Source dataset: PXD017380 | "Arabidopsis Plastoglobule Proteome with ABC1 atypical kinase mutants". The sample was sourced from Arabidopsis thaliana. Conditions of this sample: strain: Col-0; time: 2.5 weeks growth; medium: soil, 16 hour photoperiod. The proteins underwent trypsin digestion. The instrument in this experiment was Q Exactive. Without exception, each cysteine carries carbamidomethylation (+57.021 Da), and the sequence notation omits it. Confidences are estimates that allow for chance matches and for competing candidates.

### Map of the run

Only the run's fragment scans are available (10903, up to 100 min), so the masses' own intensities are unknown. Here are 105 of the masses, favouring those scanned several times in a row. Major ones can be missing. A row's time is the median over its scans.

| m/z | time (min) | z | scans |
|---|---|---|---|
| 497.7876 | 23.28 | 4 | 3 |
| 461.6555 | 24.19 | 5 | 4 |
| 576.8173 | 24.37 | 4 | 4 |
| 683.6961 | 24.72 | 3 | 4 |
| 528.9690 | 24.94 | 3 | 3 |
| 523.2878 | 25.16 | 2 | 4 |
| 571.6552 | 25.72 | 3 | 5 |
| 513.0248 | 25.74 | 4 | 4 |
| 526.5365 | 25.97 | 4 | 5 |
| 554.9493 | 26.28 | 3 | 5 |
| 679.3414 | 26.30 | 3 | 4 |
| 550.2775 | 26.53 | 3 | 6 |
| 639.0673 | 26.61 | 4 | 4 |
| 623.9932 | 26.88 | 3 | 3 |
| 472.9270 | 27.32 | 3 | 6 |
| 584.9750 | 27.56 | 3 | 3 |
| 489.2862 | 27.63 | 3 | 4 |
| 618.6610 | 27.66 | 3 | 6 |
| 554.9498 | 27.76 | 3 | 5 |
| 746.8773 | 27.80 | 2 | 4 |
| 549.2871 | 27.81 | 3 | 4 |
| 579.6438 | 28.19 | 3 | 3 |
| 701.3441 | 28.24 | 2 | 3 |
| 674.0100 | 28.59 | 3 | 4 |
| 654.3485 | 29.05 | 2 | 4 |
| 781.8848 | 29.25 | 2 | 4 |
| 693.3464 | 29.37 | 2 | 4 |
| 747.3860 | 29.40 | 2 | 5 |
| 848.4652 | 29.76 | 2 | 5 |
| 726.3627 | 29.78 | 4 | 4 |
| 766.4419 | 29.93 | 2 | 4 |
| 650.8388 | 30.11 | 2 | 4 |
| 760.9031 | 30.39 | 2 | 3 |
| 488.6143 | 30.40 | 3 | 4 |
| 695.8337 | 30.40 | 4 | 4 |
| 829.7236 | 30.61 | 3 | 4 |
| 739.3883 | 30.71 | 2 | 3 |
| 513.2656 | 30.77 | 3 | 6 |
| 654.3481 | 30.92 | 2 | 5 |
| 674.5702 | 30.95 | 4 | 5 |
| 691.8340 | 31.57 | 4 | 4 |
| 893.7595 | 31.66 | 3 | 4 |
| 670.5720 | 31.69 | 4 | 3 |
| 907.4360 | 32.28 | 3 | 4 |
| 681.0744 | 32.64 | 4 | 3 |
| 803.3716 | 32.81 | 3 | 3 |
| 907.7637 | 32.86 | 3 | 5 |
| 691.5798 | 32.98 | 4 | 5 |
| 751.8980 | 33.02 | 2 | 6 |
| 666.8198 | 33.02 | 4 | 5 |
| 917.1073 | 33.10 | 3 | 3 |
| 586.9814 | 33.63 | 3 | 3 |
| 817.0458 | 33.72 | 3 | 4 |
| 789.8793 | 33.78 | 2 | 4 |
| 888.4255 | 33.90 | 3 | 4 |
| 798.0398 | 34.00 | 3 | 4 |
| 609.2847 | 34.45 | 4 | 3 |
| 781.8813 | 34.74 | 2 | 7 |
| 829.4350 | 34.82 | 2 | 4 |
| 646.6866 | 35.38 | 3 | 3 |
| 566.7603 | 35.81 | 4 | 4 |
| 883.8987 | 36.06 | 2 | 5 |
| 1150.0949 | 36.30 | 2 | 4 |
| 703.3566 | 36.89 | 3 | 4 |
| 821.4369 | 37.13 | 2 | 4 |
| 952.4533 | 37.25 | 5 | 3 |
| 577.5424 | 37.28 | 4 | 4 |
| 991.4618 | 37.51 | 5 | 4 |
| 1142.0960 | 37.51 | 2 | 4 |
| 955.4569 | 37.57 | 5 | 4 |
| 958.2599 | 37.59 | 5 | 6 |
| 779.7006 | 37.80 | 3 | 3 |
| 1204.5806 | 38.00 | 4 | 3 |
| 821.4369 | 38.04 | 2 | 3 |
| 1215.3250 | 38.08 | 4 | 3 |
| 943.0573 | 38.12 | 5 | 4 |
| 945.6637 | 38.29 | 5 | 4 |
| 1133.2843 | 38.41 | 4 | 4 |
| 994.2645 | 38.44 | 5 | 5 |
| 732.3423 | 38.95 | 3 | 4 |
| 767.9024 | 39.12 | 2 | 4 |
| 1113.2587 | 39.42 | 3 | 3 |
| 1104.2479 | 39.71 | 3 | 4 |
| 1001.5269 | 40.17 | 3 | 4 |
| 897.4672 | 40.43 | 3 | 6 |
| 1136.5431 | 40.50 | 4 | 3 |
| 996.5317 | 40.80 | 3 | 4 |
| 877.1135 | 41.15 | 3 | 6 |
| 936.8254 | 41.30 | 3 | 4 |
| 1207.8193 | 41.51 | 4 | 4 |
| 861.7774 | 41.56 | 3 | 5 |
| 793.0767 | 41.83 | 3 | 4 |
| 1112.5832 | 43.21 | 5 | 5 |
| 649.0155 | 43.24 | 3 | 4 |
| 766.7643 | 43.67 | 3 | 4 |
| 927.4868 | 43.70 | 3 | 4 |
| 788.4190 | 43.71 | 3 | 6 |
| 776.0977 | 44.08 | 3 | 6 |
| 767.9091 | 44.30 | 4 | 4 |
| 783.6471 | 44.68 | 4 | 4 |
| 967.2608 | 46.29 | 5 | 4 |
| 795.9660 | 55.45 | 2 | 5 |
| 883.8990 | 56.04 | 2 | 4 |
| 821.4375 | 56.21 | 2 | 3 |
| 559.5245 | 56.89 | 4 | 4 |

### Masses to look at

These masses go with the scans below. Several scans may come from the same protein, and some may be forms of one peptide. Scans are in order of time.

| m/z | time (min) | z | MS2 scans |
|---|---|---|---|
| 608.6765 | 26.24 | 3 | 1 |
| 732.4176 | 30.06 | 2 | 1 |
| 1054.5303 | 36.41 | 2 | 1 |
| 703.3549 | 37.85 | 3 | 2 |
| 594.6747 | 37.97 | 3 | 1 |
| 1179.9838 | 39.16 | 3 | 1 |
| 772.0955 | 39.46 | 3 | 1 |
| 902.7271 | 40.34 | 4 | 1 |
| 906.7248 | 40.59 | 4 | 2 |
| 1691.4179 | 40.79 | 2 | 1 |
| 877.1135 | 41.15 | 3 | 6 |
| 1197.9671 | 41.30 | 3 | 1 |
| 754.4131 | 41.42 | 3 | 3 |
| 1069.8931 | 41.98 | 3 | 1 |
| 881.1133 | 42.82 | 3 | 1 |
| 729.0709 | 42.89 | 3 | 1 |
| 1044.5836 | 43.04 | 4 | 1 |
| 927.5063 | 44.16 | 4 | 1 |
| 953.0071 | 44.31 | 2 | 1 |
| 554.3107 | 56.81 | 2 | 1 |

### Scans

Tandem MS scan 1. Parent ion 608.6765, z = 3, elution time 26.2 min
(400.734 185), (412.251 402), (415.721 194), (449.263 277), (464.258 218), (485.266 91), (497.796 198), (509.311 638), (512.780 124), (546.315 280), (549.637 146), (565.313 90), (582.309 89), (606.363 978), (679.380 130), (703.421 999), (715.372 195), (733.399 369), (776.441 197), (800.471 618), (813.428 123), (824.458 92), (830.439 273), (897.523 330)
Fragment annotation: y4 (412.251), y5 (509.311), y6 (606.363), y7 (703.421), y8 (800.471), y8 2+ (400.734), y9 (897.523), y9 2+ (449.263), y10 2+ (497.796), y11 2+ (546.315), b6 (733.399), b7 (830.439), b7 2+ (415.721), b8 2+ (464.258), b9 2+ (512.780), b6-H2O (715.372), b7-NH3 (813.428)
Candidate sequences:
#1 TFIEKNPPPPPPPPPAK	99%
Source protein: NAD(P)H-quinone oxidoreductase subunit S, chloroplastic (ndhS, Q9T0A4)

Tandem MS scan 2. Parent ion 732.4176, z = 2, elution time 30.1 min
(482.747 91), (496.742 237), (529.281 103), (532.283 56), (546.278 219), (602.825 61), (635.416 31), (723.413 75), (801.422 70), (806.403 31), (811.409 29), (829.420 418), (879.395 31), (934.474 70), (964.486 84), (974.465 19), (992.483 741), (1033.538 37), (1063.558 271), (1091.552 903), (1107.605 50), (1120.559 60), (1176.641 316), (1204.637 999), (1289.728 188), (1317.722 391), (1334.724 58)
Fragment annotation: y5 (635.416), y11 (1107.605), b9 (829.420), b10 (992.483), b10 2+ (496.742), b11 (1091.552), b11 2+ (546.278), b12 (1204.637), b12 2+ (602.825), b13 (1317.722), b9-H2O (811.409), b10-H2O (974.465), a9 (801.422), a10 (964.486), a11 (1063.558), a12 (1176.641), a13 (1289.728), precursor-H2O 2+ (723.413)
Candidate sequences:
#1 ISRGDGGSVYVLIK	99%
Source protein: Probable plastid-lipid-associated protein 1, chloroplastic (PAP1, O81439)

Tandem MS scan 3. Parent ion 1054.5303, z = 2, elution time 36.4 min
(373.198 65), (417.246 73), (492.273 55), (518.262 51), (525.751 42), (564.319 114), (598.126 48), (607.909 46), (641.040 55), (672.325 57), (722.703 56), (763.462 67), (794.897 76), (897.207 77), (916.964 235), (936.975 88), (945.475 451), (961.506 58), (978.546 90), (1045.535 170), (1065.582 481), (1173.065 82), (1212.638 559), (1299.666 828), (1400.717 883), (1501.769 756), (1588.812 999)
Fragment annotation: y3 (417.246), y4 (564.319), y8 (978.546), y9 (1065.582), y10 (1212.638), y11 (1299.666), y12 (1400.717), y13 (1501.769), y14 (1588.812), y14 2+ (794.897), y16 2+ (916.964), y17 2+ (945.475), y8-NH3 (961.506), y17-NH3 2+ (936.975), precursor-H2O 2+ (1045.535)
Candidate sequences:
#1 FAGPFSTTSFSTNAKFEIR	99%
Source protein: Probable plastid-lipid-associated protein 1, chloroplastic (PAP1, O81439)

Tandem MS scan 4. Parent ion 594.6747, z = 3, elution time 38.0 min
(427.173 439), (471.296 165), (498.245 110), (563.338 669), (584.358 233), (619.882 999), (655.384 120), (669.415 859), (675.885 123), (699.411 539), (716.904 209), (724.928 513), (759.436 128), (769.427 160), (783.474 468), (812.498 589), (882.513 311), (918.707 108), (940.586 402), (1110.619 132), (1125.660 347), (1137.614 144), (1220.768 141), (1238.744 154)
Fragment annotation: y4 (471.296), y6 (699.411), y7 (812.498), y8 (940.586), y10 (1125.660), y10 2+ (563.338), y11 (1238.744), y11 2+ (619.882), y12 2+ (669.415), y14 2+ (783.474), y13-H2O 2+ (724.928)
Candidate sequences:
#1 ESVEVLGQKIDLNPIK	99%
Source protein: Probable plastid-lipid-associated protein 1, chloroplastic (PAP1, O81439)

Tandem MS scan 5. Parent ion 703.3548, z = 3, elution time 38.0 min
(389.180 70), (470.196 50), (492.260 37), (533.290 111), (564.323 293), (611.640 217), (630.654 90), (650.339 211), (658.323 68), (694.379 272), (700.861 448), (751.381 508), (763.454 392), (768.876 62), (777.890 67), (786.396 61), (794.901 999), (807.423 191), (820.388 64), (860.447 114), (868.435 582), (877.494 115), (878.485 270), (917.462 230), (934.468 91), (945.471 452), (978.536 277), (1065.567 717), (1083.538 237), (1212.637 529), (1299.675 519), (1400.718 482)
Same neutral mass as scan 3, in a different charge state, but 2 min later. The peaks in common include scan 3's y4, y8, y9, y10, y11, y12, y14 2+ and y17 2+.
Fragment annotation: y4 (564.323), y6 (763.454), y7 (877.494), y8 (978.536), y9 (1065.567), y9 2+ (533.290), y10 (1212.637), y11 (1299.675), y11 2+ (650.339), y12 (1400.718), y12 2+ (700.861), y13 2+ (751.381), y14 2+ (794.901), y15 2+ (868.435), y16 3+ (611.640), y17 2+ (945.471), y17 3+ (630.654), y14-NH3 2+ (786.396), int GPFS (389.180)
Candidate sequences:
#1 FAGPFSTTSFSTNAKFEIR	99%
Source protein: Probable plastid-lipid-associated protein 1, chloroplastic (PAP1, O81439)

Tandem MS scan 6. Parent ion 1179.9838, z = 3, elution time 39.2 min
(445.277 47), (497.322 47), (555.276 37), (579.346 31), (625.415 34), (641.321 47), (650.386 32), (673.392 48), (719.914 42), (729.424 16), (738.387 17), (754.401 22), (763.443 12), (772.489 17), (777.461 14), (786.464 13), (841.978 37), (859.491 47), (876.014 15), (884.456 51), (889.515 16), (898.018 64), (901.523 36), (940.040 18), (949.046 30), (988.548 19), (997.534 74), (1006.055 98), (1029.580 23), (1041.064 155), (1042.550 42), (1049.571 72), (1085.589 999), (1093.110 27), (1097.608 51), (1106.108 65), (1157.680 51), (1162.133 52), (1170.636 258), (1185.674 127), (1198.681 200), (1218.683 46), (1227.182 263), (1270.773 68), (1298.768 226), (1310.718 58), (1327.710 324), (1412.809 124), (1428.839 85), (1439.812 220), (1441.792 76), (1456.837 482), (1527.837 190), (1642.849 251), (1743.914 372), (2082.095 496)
Fragment annotation: y4 (445.277), y6 (673.392), y8 (859.491), y9 (988.548), y10 (1085.589), y11 (1198.681), y12 (1327.710), y14 (1527.837), y15 (1642.849), y16 (1743.914), y19 (2082.095), b4 (497.322), b5 (625.415), b6 (772.489), b7 (901.523), b8 (1029.580), b10 (1185.674), b11 (1298.768), b13 (1456.837), b16 2+ (898.018), b18 2+ (1006.055), b19 2+ (1049.571), b20 2+ (1106.108), b21 2+ (1170.636), b22 2+ (1227.182), b13-NH3 (1439.812), b13-H2O 2+ (719.914), b16-NH3 2+ (889.515), b17-NH3 2+ (940.040), b18-NH3 2+ (997.534), b19-NH3 2+ (1041.064), b20-NH3 2+ (1097.608), b21-NH3 2+ (1162.133), b22-NH3 2+ (1218.683), a10 (1157.680), a11 (1270.773), a13 (1428.839), int PQLTD (555.276), int PESVEV (641.321)
Candidate sequences:
#1 RVQIKFEQGVIGTPQLTDSIEIPESVEVLGQK	99%
Source protein: Probable plastid-lipid-associated protein 1, chloroplastic (PAP1, O81439)

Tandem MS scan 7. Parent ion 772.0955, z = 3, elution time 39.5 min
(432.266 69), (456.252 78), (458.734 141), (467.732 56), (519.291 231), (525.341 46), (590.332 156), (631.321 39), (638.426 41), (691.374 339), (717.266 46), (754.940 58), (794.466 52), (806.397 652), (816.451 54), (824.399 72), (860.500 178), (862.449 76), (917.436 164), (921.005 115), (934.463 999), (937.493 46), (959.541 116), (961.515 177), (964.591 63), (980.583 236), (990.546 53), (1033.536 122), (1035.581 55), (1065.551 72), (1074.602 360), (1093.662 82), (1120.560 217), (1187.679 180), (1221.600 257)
Fragment annotation: y5 (519.291), y6 (590.332), y7 (691.374), y8 (806.397), y9 (934.463), y9 2+ (467.732), y10 (1033.536), y11 (1120.560), y12 (1221.600), b4 (456.252), b9 (980.583), b10 (1093.662), b14 2+ (754.940), y9-NH3 (917.436), y9-H2O 2+ (458.734), y18-H2O 2+ (921.005), int P(ox)IKGL (525.341), int P(ox)IKGLL (638.426)
Candidate sequences:
#1 IDLNP(ox)IKGLLTSVQDTASSVAR	30%
Source protein: Probable plastid-lipid-associated protein 1, chloroplastic (PAP1, O81439), if the peptide is right

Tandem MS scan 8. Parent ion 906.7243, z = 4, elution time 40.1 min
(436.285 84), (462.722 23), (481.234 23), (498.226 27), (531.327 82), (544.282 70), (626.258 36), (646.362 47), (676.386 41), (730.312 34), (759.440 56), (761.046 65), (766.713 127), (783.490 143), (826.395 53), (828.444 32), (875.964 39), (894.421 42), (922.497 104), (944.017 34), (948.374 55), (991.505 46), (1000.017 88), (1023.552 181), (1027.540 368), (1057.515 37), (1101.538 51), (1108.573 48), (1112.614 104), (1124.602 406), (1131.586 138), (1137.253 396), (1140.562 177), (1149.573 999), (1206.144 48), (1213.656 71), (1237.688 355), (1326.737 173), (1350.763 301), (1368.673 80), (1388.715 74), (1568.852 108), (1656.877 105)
Fragment annotation: y4 (531.327), y5 (646.362), y6 (759.440), y7 (922.497), y8 (1023.552), y9 (1124.602), y10 (1237.688), y11 (1350.763), y12 (1568.852), y13 2+ (828.444), y16 2+ (1000.017), y17 2+ (1057.515), y19 2+ (1149.573), y19 3+ (766.713), y26 3+ (1027.540), y29 3+ (1137.253), b5 (544.282), b11 (1213.656), b12 (1326.737), y16-NH3 2+ (991.505), y19-H2O 2+ (1140.562)
Candidate sequences:
#1 TISNQPPLKFSLPSDNTQSW(diox)LLTTYLDKDLR	90%
Source protein: Probable plastid-lipid-associated protein 1, chloroplastic (PAP1, O81439)

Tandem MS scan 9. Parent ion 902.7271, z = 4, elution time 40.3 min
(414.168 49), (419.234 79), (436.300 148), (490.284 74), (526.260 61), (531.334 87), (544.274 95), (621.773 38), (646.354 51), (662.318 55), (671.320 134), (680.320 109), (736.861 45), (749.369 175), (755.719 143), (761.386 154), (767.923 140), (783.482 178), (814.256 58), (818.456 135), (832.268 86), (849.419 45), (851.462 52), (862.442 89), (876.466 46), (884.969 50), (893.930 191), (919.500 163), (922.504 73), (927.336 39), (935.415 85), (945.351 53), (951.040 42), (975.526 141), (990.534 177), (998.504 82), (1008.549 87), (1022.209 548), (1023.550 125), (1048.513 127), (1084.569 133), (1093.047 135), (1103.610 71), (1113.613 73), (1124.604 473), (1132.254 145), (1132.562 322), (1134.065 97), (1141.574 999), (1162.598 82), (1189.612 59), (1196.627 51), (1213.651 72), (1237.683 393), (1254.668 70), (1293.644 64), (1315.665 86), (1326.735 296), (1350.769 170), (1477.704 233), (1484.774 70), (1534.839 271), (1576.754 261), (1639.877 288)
Fragment annotation: y5 (646.354), y7 (922.504), y8 (1023.550), y9 (1124.604), y10 (1237.683), y11 (1350.769), y13 (1639.877), y18 2+ (1093.047), y19 2+ (1141.574), y19 3+ (761.386), y26 3+ (1022.209), b5 (544.274), b8 (851.462), b9 2+ (490.284), b11 (1213.651), b12 (1326.735), y12-H2O (1534.839), y12-H2O 2+ (767.923), y19-H2O 2+ (1132.562), y20-NH3 2+ (1189.612), b5-H2O (526.260), b11-NH3 (1196.627)
Candidate sequences:
#1 TISNQPPLKFSLPSDNTQSW(ox)LLTTYLDKDLR	35%
Source protein: Probable plastid-lipid-associated protein 1, chloroplastic (PAP1, O81439), if the peptide is right

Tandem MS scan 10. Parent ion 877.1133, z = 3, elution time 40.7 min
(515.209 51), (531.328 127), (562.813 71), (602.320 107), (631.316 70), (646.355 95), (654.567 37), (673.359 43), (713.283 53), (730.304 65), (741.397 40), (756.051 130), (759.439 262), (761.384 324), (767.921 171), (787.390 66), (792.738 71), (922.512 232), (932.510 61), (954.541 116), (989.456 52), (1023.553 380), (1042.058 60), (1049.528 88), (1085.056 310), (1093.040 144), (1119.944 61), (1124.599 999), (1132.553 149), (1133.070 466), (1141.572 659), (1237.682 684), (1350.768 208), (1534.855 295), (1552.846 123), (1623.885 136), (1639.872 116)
Relative to scan 8, this peptide measures about 994.55 Da lighter. Shared peaks include scan 8's y4, y5, y6, y7, y8, y9, y10 and y11.
Fragment annotation: y4 (531.328), y5 (646.355), y6 (759.439), y7 (922.512), y8 (1023.553), y9 (1124.599), y10 (1237.682), y11 (1350.768), y12 (1552.846), y13 (1639.872), y17 2+ (1049.528), y18 2+ (1093.040), y19 2+ (1141.572), y19 3+ (761.384), y12-H2O 2+ (767.921), y19-NH3 2+ (1133.070), int PSDNT (515.209)
Candidate sequences:
#1 FSLPSDNTQSW(ox)LLTTYLDKDLR	85%
Source protein: Probable plastid-lipid-associated protein 1, chloroplastic (PAP1, O81439)

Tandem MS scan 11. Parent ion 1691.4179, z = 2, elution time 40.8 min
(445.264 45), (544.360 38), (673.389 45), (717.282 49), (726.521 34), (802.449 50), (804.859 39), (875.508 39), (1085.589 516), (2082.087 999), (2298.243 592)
Against scan 6, the neutral mass is about 156.11 Da lighter. The peaks in common include scan 6's y6, y10 and y19.
Fragment annotation: y6 (673.389), y10 (1085.589), y19 (2082.087)
Candidate sequences:
#1 VQIKFEQGVIGTPQLTDSIEIPESVEVLGQK	60%
Source protein: Probable plastid-lipid-associated protein 1, chloroplastic (PAP1, O81439), if the peptide is right

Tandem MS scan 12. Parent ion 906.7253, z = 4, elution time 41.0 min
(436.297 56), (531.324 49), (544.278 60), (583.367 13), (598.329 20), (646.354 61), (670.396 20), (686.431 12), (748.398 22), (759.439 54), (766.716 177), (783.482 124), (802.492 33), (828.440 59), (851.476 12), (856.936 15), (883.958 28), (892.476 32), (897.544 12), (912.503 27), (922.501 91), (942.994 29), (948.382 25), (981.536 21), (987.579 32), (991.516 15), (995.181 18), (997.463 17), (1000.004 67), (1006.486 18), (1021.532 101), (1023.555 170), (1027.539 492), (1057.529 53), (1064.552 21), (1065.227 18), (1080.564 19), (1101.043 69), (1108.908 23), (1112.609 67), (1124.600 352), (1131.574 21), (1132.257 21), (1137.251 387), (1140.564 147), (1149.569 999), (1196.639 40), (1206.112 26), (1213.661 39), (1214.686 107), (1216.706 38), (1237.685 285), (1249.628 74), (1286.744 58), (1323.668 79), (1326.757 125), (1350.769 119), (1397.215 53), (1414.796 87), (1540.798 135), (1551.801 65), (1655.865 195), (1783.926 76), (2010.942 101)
The same precursor as scan 8. Recurring here: scan 8's y11, y13 2+, y16 2+, y17 2+, y19 2+, y19 3+, y26 3+ and y29 3+.
Fragment annotation: y4 (531.324), y5 (646.354), y6 (759.439), y7 (922.501), y8 (1023.555), y9 (1124.600), y10 (1237.685), y11 (1350.769), y13 (1655.865), y13 2+ (828.440), y14 (1783.926), y14 2+ (892.476), y15 2+ (942.994), y16 2+ (1000.004), y17 2+ (1057.529), y18 2+ (1101.043), y19 2+ (1149.569), y19 3+ (766.716), y20 2+ (1206.112), y21 2+ (1249.628), y25 3+ (995.181), y26 2+ (1540.798), y26 3+ (1027.539), y29 3+ (1137.251), b5 (544.278), b11 (1213.661), b12 (1326.757), y12-NH3 (1551.801), y14-NH3 2+ (883.958), y19-H2O 2+ (1140.564), b11-NH3 (1196.639), b11-H2O 2+ (598.329), int PPLK (436.297), int PPLKFS (670.396)
Candidate sequences:
#1 TISNQPPLKFSLPSDNTQSW(diox)LLTTYLDKDLR	90%
Source protein: Probable plastid-lipid-associated protein 1, chloroplastic (PAP1, O81439)

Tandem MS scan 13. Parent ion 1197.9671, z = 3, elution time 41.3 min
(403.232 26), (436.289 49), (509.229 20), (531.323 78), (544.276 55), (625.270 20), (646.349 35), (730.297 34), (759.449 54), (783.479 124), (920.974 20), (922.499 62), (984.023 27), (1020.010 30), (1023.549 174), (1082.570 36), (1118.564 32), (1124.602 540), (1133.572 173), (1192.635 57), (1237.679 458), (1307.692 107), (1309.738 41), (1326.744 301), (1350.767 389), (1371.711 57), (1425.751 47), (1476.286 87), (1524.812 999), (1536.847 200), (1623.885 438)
Compared with scan 8, this peptide measures about 31.99 Da lighter. Shared peaks include scan 8's y4, y5, y6, y7, y8, y9, y10 and y11. Shifted by that mass, divided by the ion's charge: that scan's y12 to 1536.847, y16 2+ to 984.023, y19 2+ to 1133.572.
Fragment annotation: y3 (403.232), y4 (531.323), y5 (646.349), y6 (759.449), y7 (922.499), y8 (1023.549), y9 (1124.602), y10 (1237.679), y11 (1350.767), y12 (1536.847), y13 (1623.885), y16 2+ (984.023), y19 2+ (1133.572), y25 2+ (1476.286), y26 2+ (1524.812), b5 (544.276), b12 (1326.744), b17 2+ (920.974), b12-NH3 (1309.738), b19-NH3 2+ (1020.010)
Candidate sequences:
#1 TISNQPPLKFSLPSDNTQSWLLTTYLDKDLR	99%
Source protein: Probable plastid-lipid-associated protein 1, chloroplastic (PAP1, O81439)

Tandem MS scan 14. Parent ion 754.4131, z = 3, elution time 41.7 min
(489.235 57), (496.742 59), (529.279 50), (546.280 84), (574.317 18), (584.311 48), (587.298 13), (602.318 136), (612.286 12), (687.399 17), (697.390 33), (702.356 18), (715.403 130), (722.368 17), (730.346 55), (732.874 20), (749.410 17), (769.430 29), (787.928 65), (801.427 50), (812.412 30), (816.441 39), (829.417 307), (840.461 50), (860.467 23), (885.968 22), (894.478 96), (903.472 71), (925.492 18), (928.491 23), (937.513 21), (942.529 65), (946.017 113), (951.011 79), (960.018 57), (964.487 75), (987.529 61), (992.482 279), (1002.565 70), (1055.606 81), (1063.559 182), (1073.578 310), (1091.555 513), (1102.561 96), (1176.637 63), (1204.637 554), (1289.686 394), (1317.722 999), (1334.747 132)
Against scan 2, this peptide measures about 797.40 Da heavier. Recurring here: scan 2's b9, b10, b10 2+, b11, b11 2+, b12 and b13.
Fragment annotation: b5 (529.279), b8 (730.346), b9 (829.417), b10 (992.482), b10 2+ (496.742), b11 (1091.555), b11 2+ (546.280), b12 (1204.637), b13 (1317.722), b15 2+ (787.928), b16 2+ (816.441), b18 2+ (903.472), b19 2+ (960.018), b21 2+ (1073.578), b18-H2O 2+ (894.478), b19-H2O 2+ (951.011), a8 (702.356), a9 (801.427), a10 (964.487), a11 (1063.559), a12 (1176.637)
Candidate sequences:
#1 ISRGDGGSVYVLIKEGSSLLNP	99%
Source protein: Probable plastid-lipid-associated protein 1, chloroplastic (PAP1, O81439)

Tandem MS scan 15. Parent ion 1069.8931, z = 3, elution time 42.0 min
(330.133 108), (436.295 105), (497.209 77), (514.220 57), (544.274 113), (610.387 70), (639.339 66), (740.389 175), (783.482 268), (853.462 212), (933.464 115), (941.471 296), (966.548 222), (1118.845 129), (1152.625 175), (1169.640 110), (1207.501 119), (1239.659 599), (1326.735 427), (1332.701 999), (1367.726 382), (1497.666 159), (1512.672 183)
Against scan 13, this peptide measures about 384.22 Da lighter. Shared peaks include scan 13's b5 and b12. Shifted by that mass: that scan's y8 to 639.339 (y5 here), y9 to 740.389 (y6 here), y10 to 853.462 (y7 here), y11 to 966.548 (y8 here), y12 to 1152.625 (y9 here).
Fragment annotation: y5 (639.339), y6 (740.389), y7 (853.462), y8 (966.548), y9 (1152.625), y10 (1239.659), y11 (1367.726), y16 2+ (941.471), y23 2+ (1332.701), b5 (544.274), b12 (1326.735), int PPLK (436.295)
Candidate sequences:
#1 TISNQPPLKFSLPSDNTQSWLLTTYLDK	90%
Source protein: Probable plastid-lipid-associated protein 1, chloroplastic (PAP1, O81439)

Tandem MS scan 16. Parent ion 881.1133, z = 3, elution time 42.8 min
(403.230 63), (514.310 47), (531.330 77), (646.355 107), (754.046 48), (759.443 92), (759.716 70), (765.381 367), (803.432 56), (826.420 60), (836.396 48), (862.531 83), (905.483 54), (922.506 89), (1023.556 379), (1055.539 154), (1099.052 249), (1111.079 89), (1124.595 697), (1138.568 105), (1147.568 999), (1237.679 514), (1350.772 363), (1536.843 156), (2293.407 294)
Relative to scan 10, the neutral mass is about 12.00 Da heavier. Recurring here: that scan's y4, y5, y6, y7, y8, y9, y10 and y11. Shifted by that mass, divided by the ion's charge: scan 10's y17 2+ to 1055.539, y18 2+ to 1099.052, y19 2+ to 1147.568.
Fragment annotation: y3 (403.230), y4 (531.330), y5 (646.355), y6 (759.443), y7 (922.506), y8 (1023.556), y9 (1124.595), y10 (1237.679), y11 (1350.772), y12 (1536.843), y17 2+ (1055.539), y18 2+ (1099.052), y19 2+ (1147.568), y4-NH3 (514.310), y7-NH3 (905.483), y19-H2O 2+ (1138.568)
Candidate sequences:
#1 FSLPSDNTQS(fo)WLLTTYLDKDLR	60%
#2 FSLPSDNT(fo)QSWLLTTYLDKDLR	25%
Source protein: Probable plastid-lipid-associated protein 1, chloroplastic (PAP1, O81439)

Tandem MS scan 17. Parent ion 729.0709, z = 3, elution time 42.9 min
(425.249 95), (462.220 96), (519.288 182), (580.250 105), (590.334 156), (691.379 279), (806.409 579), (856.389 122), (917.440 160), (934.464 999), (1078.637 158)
Fragment annotation: y5 (519.288), y6 (590.334), y7 (691.379), y8 (806.409), y9 (934.464), y9-NH3 (917.440)
Candidate sequences:
#1 DLNPIKGLLTSVQDTASSVAR	90%
Source protein: Probable plastid-lipid-associated protein 1, chloroplastic (PAP1, O81439)

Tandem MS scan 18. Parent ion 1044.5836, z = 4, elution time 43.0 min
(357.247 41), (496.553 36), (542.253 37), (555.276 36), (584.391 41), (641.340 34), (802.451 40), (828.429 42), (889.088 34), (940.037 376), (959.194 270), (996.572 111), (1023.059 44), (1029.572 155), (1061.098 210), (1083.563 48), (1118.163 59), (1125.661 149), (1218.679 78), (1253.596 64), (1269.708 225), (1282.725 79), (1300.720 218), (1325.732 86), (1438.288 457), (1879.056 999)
Fragment annotation: y3 (357.247), y10 (1125.661), y17 (1879.056), y17 2+ (940.037), y18 2+ (996.572), y19 2+ (1061.098), y22 2+ (1218.679), y24 2+ (1325.732), y26 2+ (1438.288), y26 3+ (959.194), b9 (1029.572), b12 (1300.720), b12-H2O (1282.725), int PQLTD (555.276)
Candidate sequences:
#1 VQIKFEQGVIGTPQLTDSIEIPESVEVLGQKIDLNPIK	60%
Source protein: Probable plastid-lipid-associated protein 1, chloroplastic (PAP1, O81439), if the peptide is right

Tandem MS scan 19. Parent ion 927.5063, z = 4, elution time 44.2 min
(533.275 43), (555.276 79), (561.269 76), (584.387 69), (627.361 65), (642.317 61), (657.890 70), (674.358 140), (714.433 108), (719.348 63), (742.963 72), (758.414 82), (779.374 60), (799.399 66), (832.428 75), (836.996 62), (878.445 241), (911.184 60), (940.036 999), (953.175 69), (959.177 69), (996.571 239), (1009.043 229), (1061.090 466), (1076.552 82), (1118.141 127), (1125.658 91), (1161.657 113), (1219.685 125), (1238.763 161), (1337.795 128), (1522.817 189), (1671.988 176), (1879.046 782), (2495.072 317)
Fragment annotation: y5 (584.387), y10 (1125.658), y11 (1238.763), y12 (1337.795), y17 (1879.046), y17 2+ (940.036), y18 2+ (996.571), y19 2+ (1061.090), y26 3+ (959.177), b5 (561.269), b6 (674.358), b8 (832.428), a5 (533.275), int PQLTD (555.276)
Candidate sequences:
#1 FEQGVIGTPQLTDSIEIPESVEVLGQKIDLNPIK	90%
Source protein: Probable plastid-lipid-associated protein 1, chloroplastic (PAP1, O81439)

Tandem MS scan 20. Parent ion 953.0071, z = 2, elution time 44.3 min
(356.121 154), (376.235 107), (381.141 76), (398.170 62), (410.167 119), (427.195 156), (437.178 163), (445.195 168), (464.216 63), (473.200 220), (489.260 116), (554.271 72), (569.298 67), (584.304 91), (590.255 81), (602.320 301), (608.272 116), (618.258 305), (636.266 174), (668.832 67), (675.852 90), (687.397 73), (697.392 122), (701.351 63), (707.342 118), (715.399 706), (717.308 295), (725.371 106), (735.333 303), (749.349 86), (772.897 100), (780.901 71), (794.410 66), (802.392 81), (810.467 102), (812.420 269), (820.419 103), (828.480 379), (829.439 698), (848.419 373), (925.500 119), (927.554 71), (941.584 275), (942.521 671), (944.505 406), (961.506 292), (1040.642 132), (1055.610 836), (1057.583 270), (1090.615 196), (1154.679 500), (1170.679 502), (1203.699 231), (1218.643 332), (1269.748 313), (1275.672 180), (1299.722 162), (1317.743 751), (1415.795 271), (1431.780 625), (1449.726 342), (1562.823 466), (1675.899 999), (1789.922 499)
Relative to scan 14, the neutral mass is about 356.22 Da lighter. Shifted by that mass: that scan's b9 to 473.200 (b6 here), b10 to 636.266 (b7 here), b11 to 735.333 (b8 here), b12 to 848.419 (b9 here), b13 to 961.506 (b10 here).
Fragment annotation: y9 (944.505), y10 (1057.583), y11 (1170.679), y12 (1269.748), b6 (473.200), b7 (636.266), b8 (735.333), b9 (848.419), b10 (961.506), b12 (1218.643), b13 (1275.672), b15 (1449.726), b15 2+ (725.371), b16 (1562.823), b17 (1675.899), b18 (1789.922), y13-NH3 (1415.795), b5-H2O (356.121), b7-H2O (618.258), b16-H2O 2+ (772.897), b17-H2O 2+ (829.439), a7 (608.272), a8 (707.342), a9 (820.419)
Candidate sequences:
#1 GDGGSVYVLIKEGSSLLNP	99%
Source protein: Probable plastid-lipid-associated protein 1, chloroplastic (PAP1, O81439)

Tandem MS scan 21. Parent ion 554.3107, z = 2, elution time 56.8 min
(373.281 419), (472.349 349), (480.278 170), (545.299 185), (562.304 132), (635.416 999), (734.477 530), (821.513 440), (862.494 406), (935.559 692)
Fragment annotation: y3 (373.281), y4 (472.349), y5 (635.416), y6 (734.477), y7 (821.513), y9 (935.559), precursor-H2O 2+ (545.299)
Candidate sequences:
#1 GDGGSVYVLIK	99%
Source protein: Probable plastid-lipid-associated protein 1, chloroplastic (PAP1, O81439)

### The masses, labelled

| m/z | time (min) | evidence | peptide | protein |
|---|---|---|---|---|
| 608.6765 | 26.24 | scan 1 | TFIEKNPPPPPPPPPAK | ndhS |
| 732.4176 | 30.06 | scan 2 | ISRGDGGSVYVLIK | PAP1 |
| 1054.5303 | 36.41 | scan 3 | FAGPFSTTSFSTNAKFEIR | PAP1 |
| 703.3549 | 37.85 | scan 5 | FAGPFSTTSFSTNAKFEIR | PAP1 |
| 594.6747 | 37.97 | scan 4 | ESVEVLGQKIDLNPIK | PAP1 |
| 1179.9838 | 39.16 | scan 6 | RVQIKFEQGVIGTPQLTDSIEIPESVEVLGQK | PAP1 |
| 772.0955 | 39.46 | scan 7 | IDLNP(ox)IKGLLTSVQDTASSVAR (only a guess) | PAP1, if the peptide is right |
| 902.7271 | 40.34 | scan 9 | TISNQPPLKFSLPSDNTQSW(ox)LLTTYLDKDLR (only a guess) | PAP1, if the peptide is right |
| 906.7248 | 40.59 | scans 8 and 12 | TISNQPPLKFSLPSDNTQSW(diox)LLTTYLDKDLR | PAP1 |
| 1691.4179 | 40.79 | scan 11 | VQIKFEQGVIGTPQLTDSIEIPESVEVLGQK (uncertain) | PAP1, if the peptide is right |
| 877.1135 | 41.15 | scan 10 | FSLPSDNTQSW(ox)LLTTYLDKDLR | PAP1 |
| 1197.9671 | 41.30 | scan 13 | TISNQPPLKFSLPSDNTQSWLLTTYLDKDLR | PAP1 |
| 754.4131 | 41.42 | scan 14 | ISRGDGGSVYVLIKEGSSLLNP | PAP1 |
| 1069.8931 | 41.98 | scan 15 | TISNQPPLKFSLPSDNTQSWLLTTYLDK | PAP1 |
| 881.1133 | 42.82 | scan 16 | FSLPSDNTQS(fo)WLLTTYLDKDLR (site uncertain) | PAP1 |
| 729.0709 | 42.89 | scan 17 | DLNPIKGLLTSVQDTASSVAR | PAP1 |
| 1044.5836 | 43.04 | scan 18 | VQIKFEQGVIGTPQLTDSIEIPESVEVLGQKIDLNPIK (uncertain) | PAP1, if the peptide is right |
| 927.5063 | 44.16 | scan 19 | FEQGVIGTPQLTDSIEIPESVEVLGQKIDLNPIK | PAP1 |
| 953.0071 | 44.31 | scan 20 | GDGGSVYVLIKEGSSLLNP | PAP1 |
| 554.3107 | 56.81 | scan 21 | GDGGSVYVLIK | PAP1 |

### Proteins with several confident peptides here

- Scans 2, 3, 4, 5, 6, 8, 10, 12, 13, 14, 15, 16, 17, 19, 20 and 21: 12 peptides of Probable plastid-lipid-associated protein 1, chloroplastic (PAP1, O81439). These scans cover residues 190-208 and 212-318 of its 318 residues. Scans 7, 9, 11 and 18 may belong here too.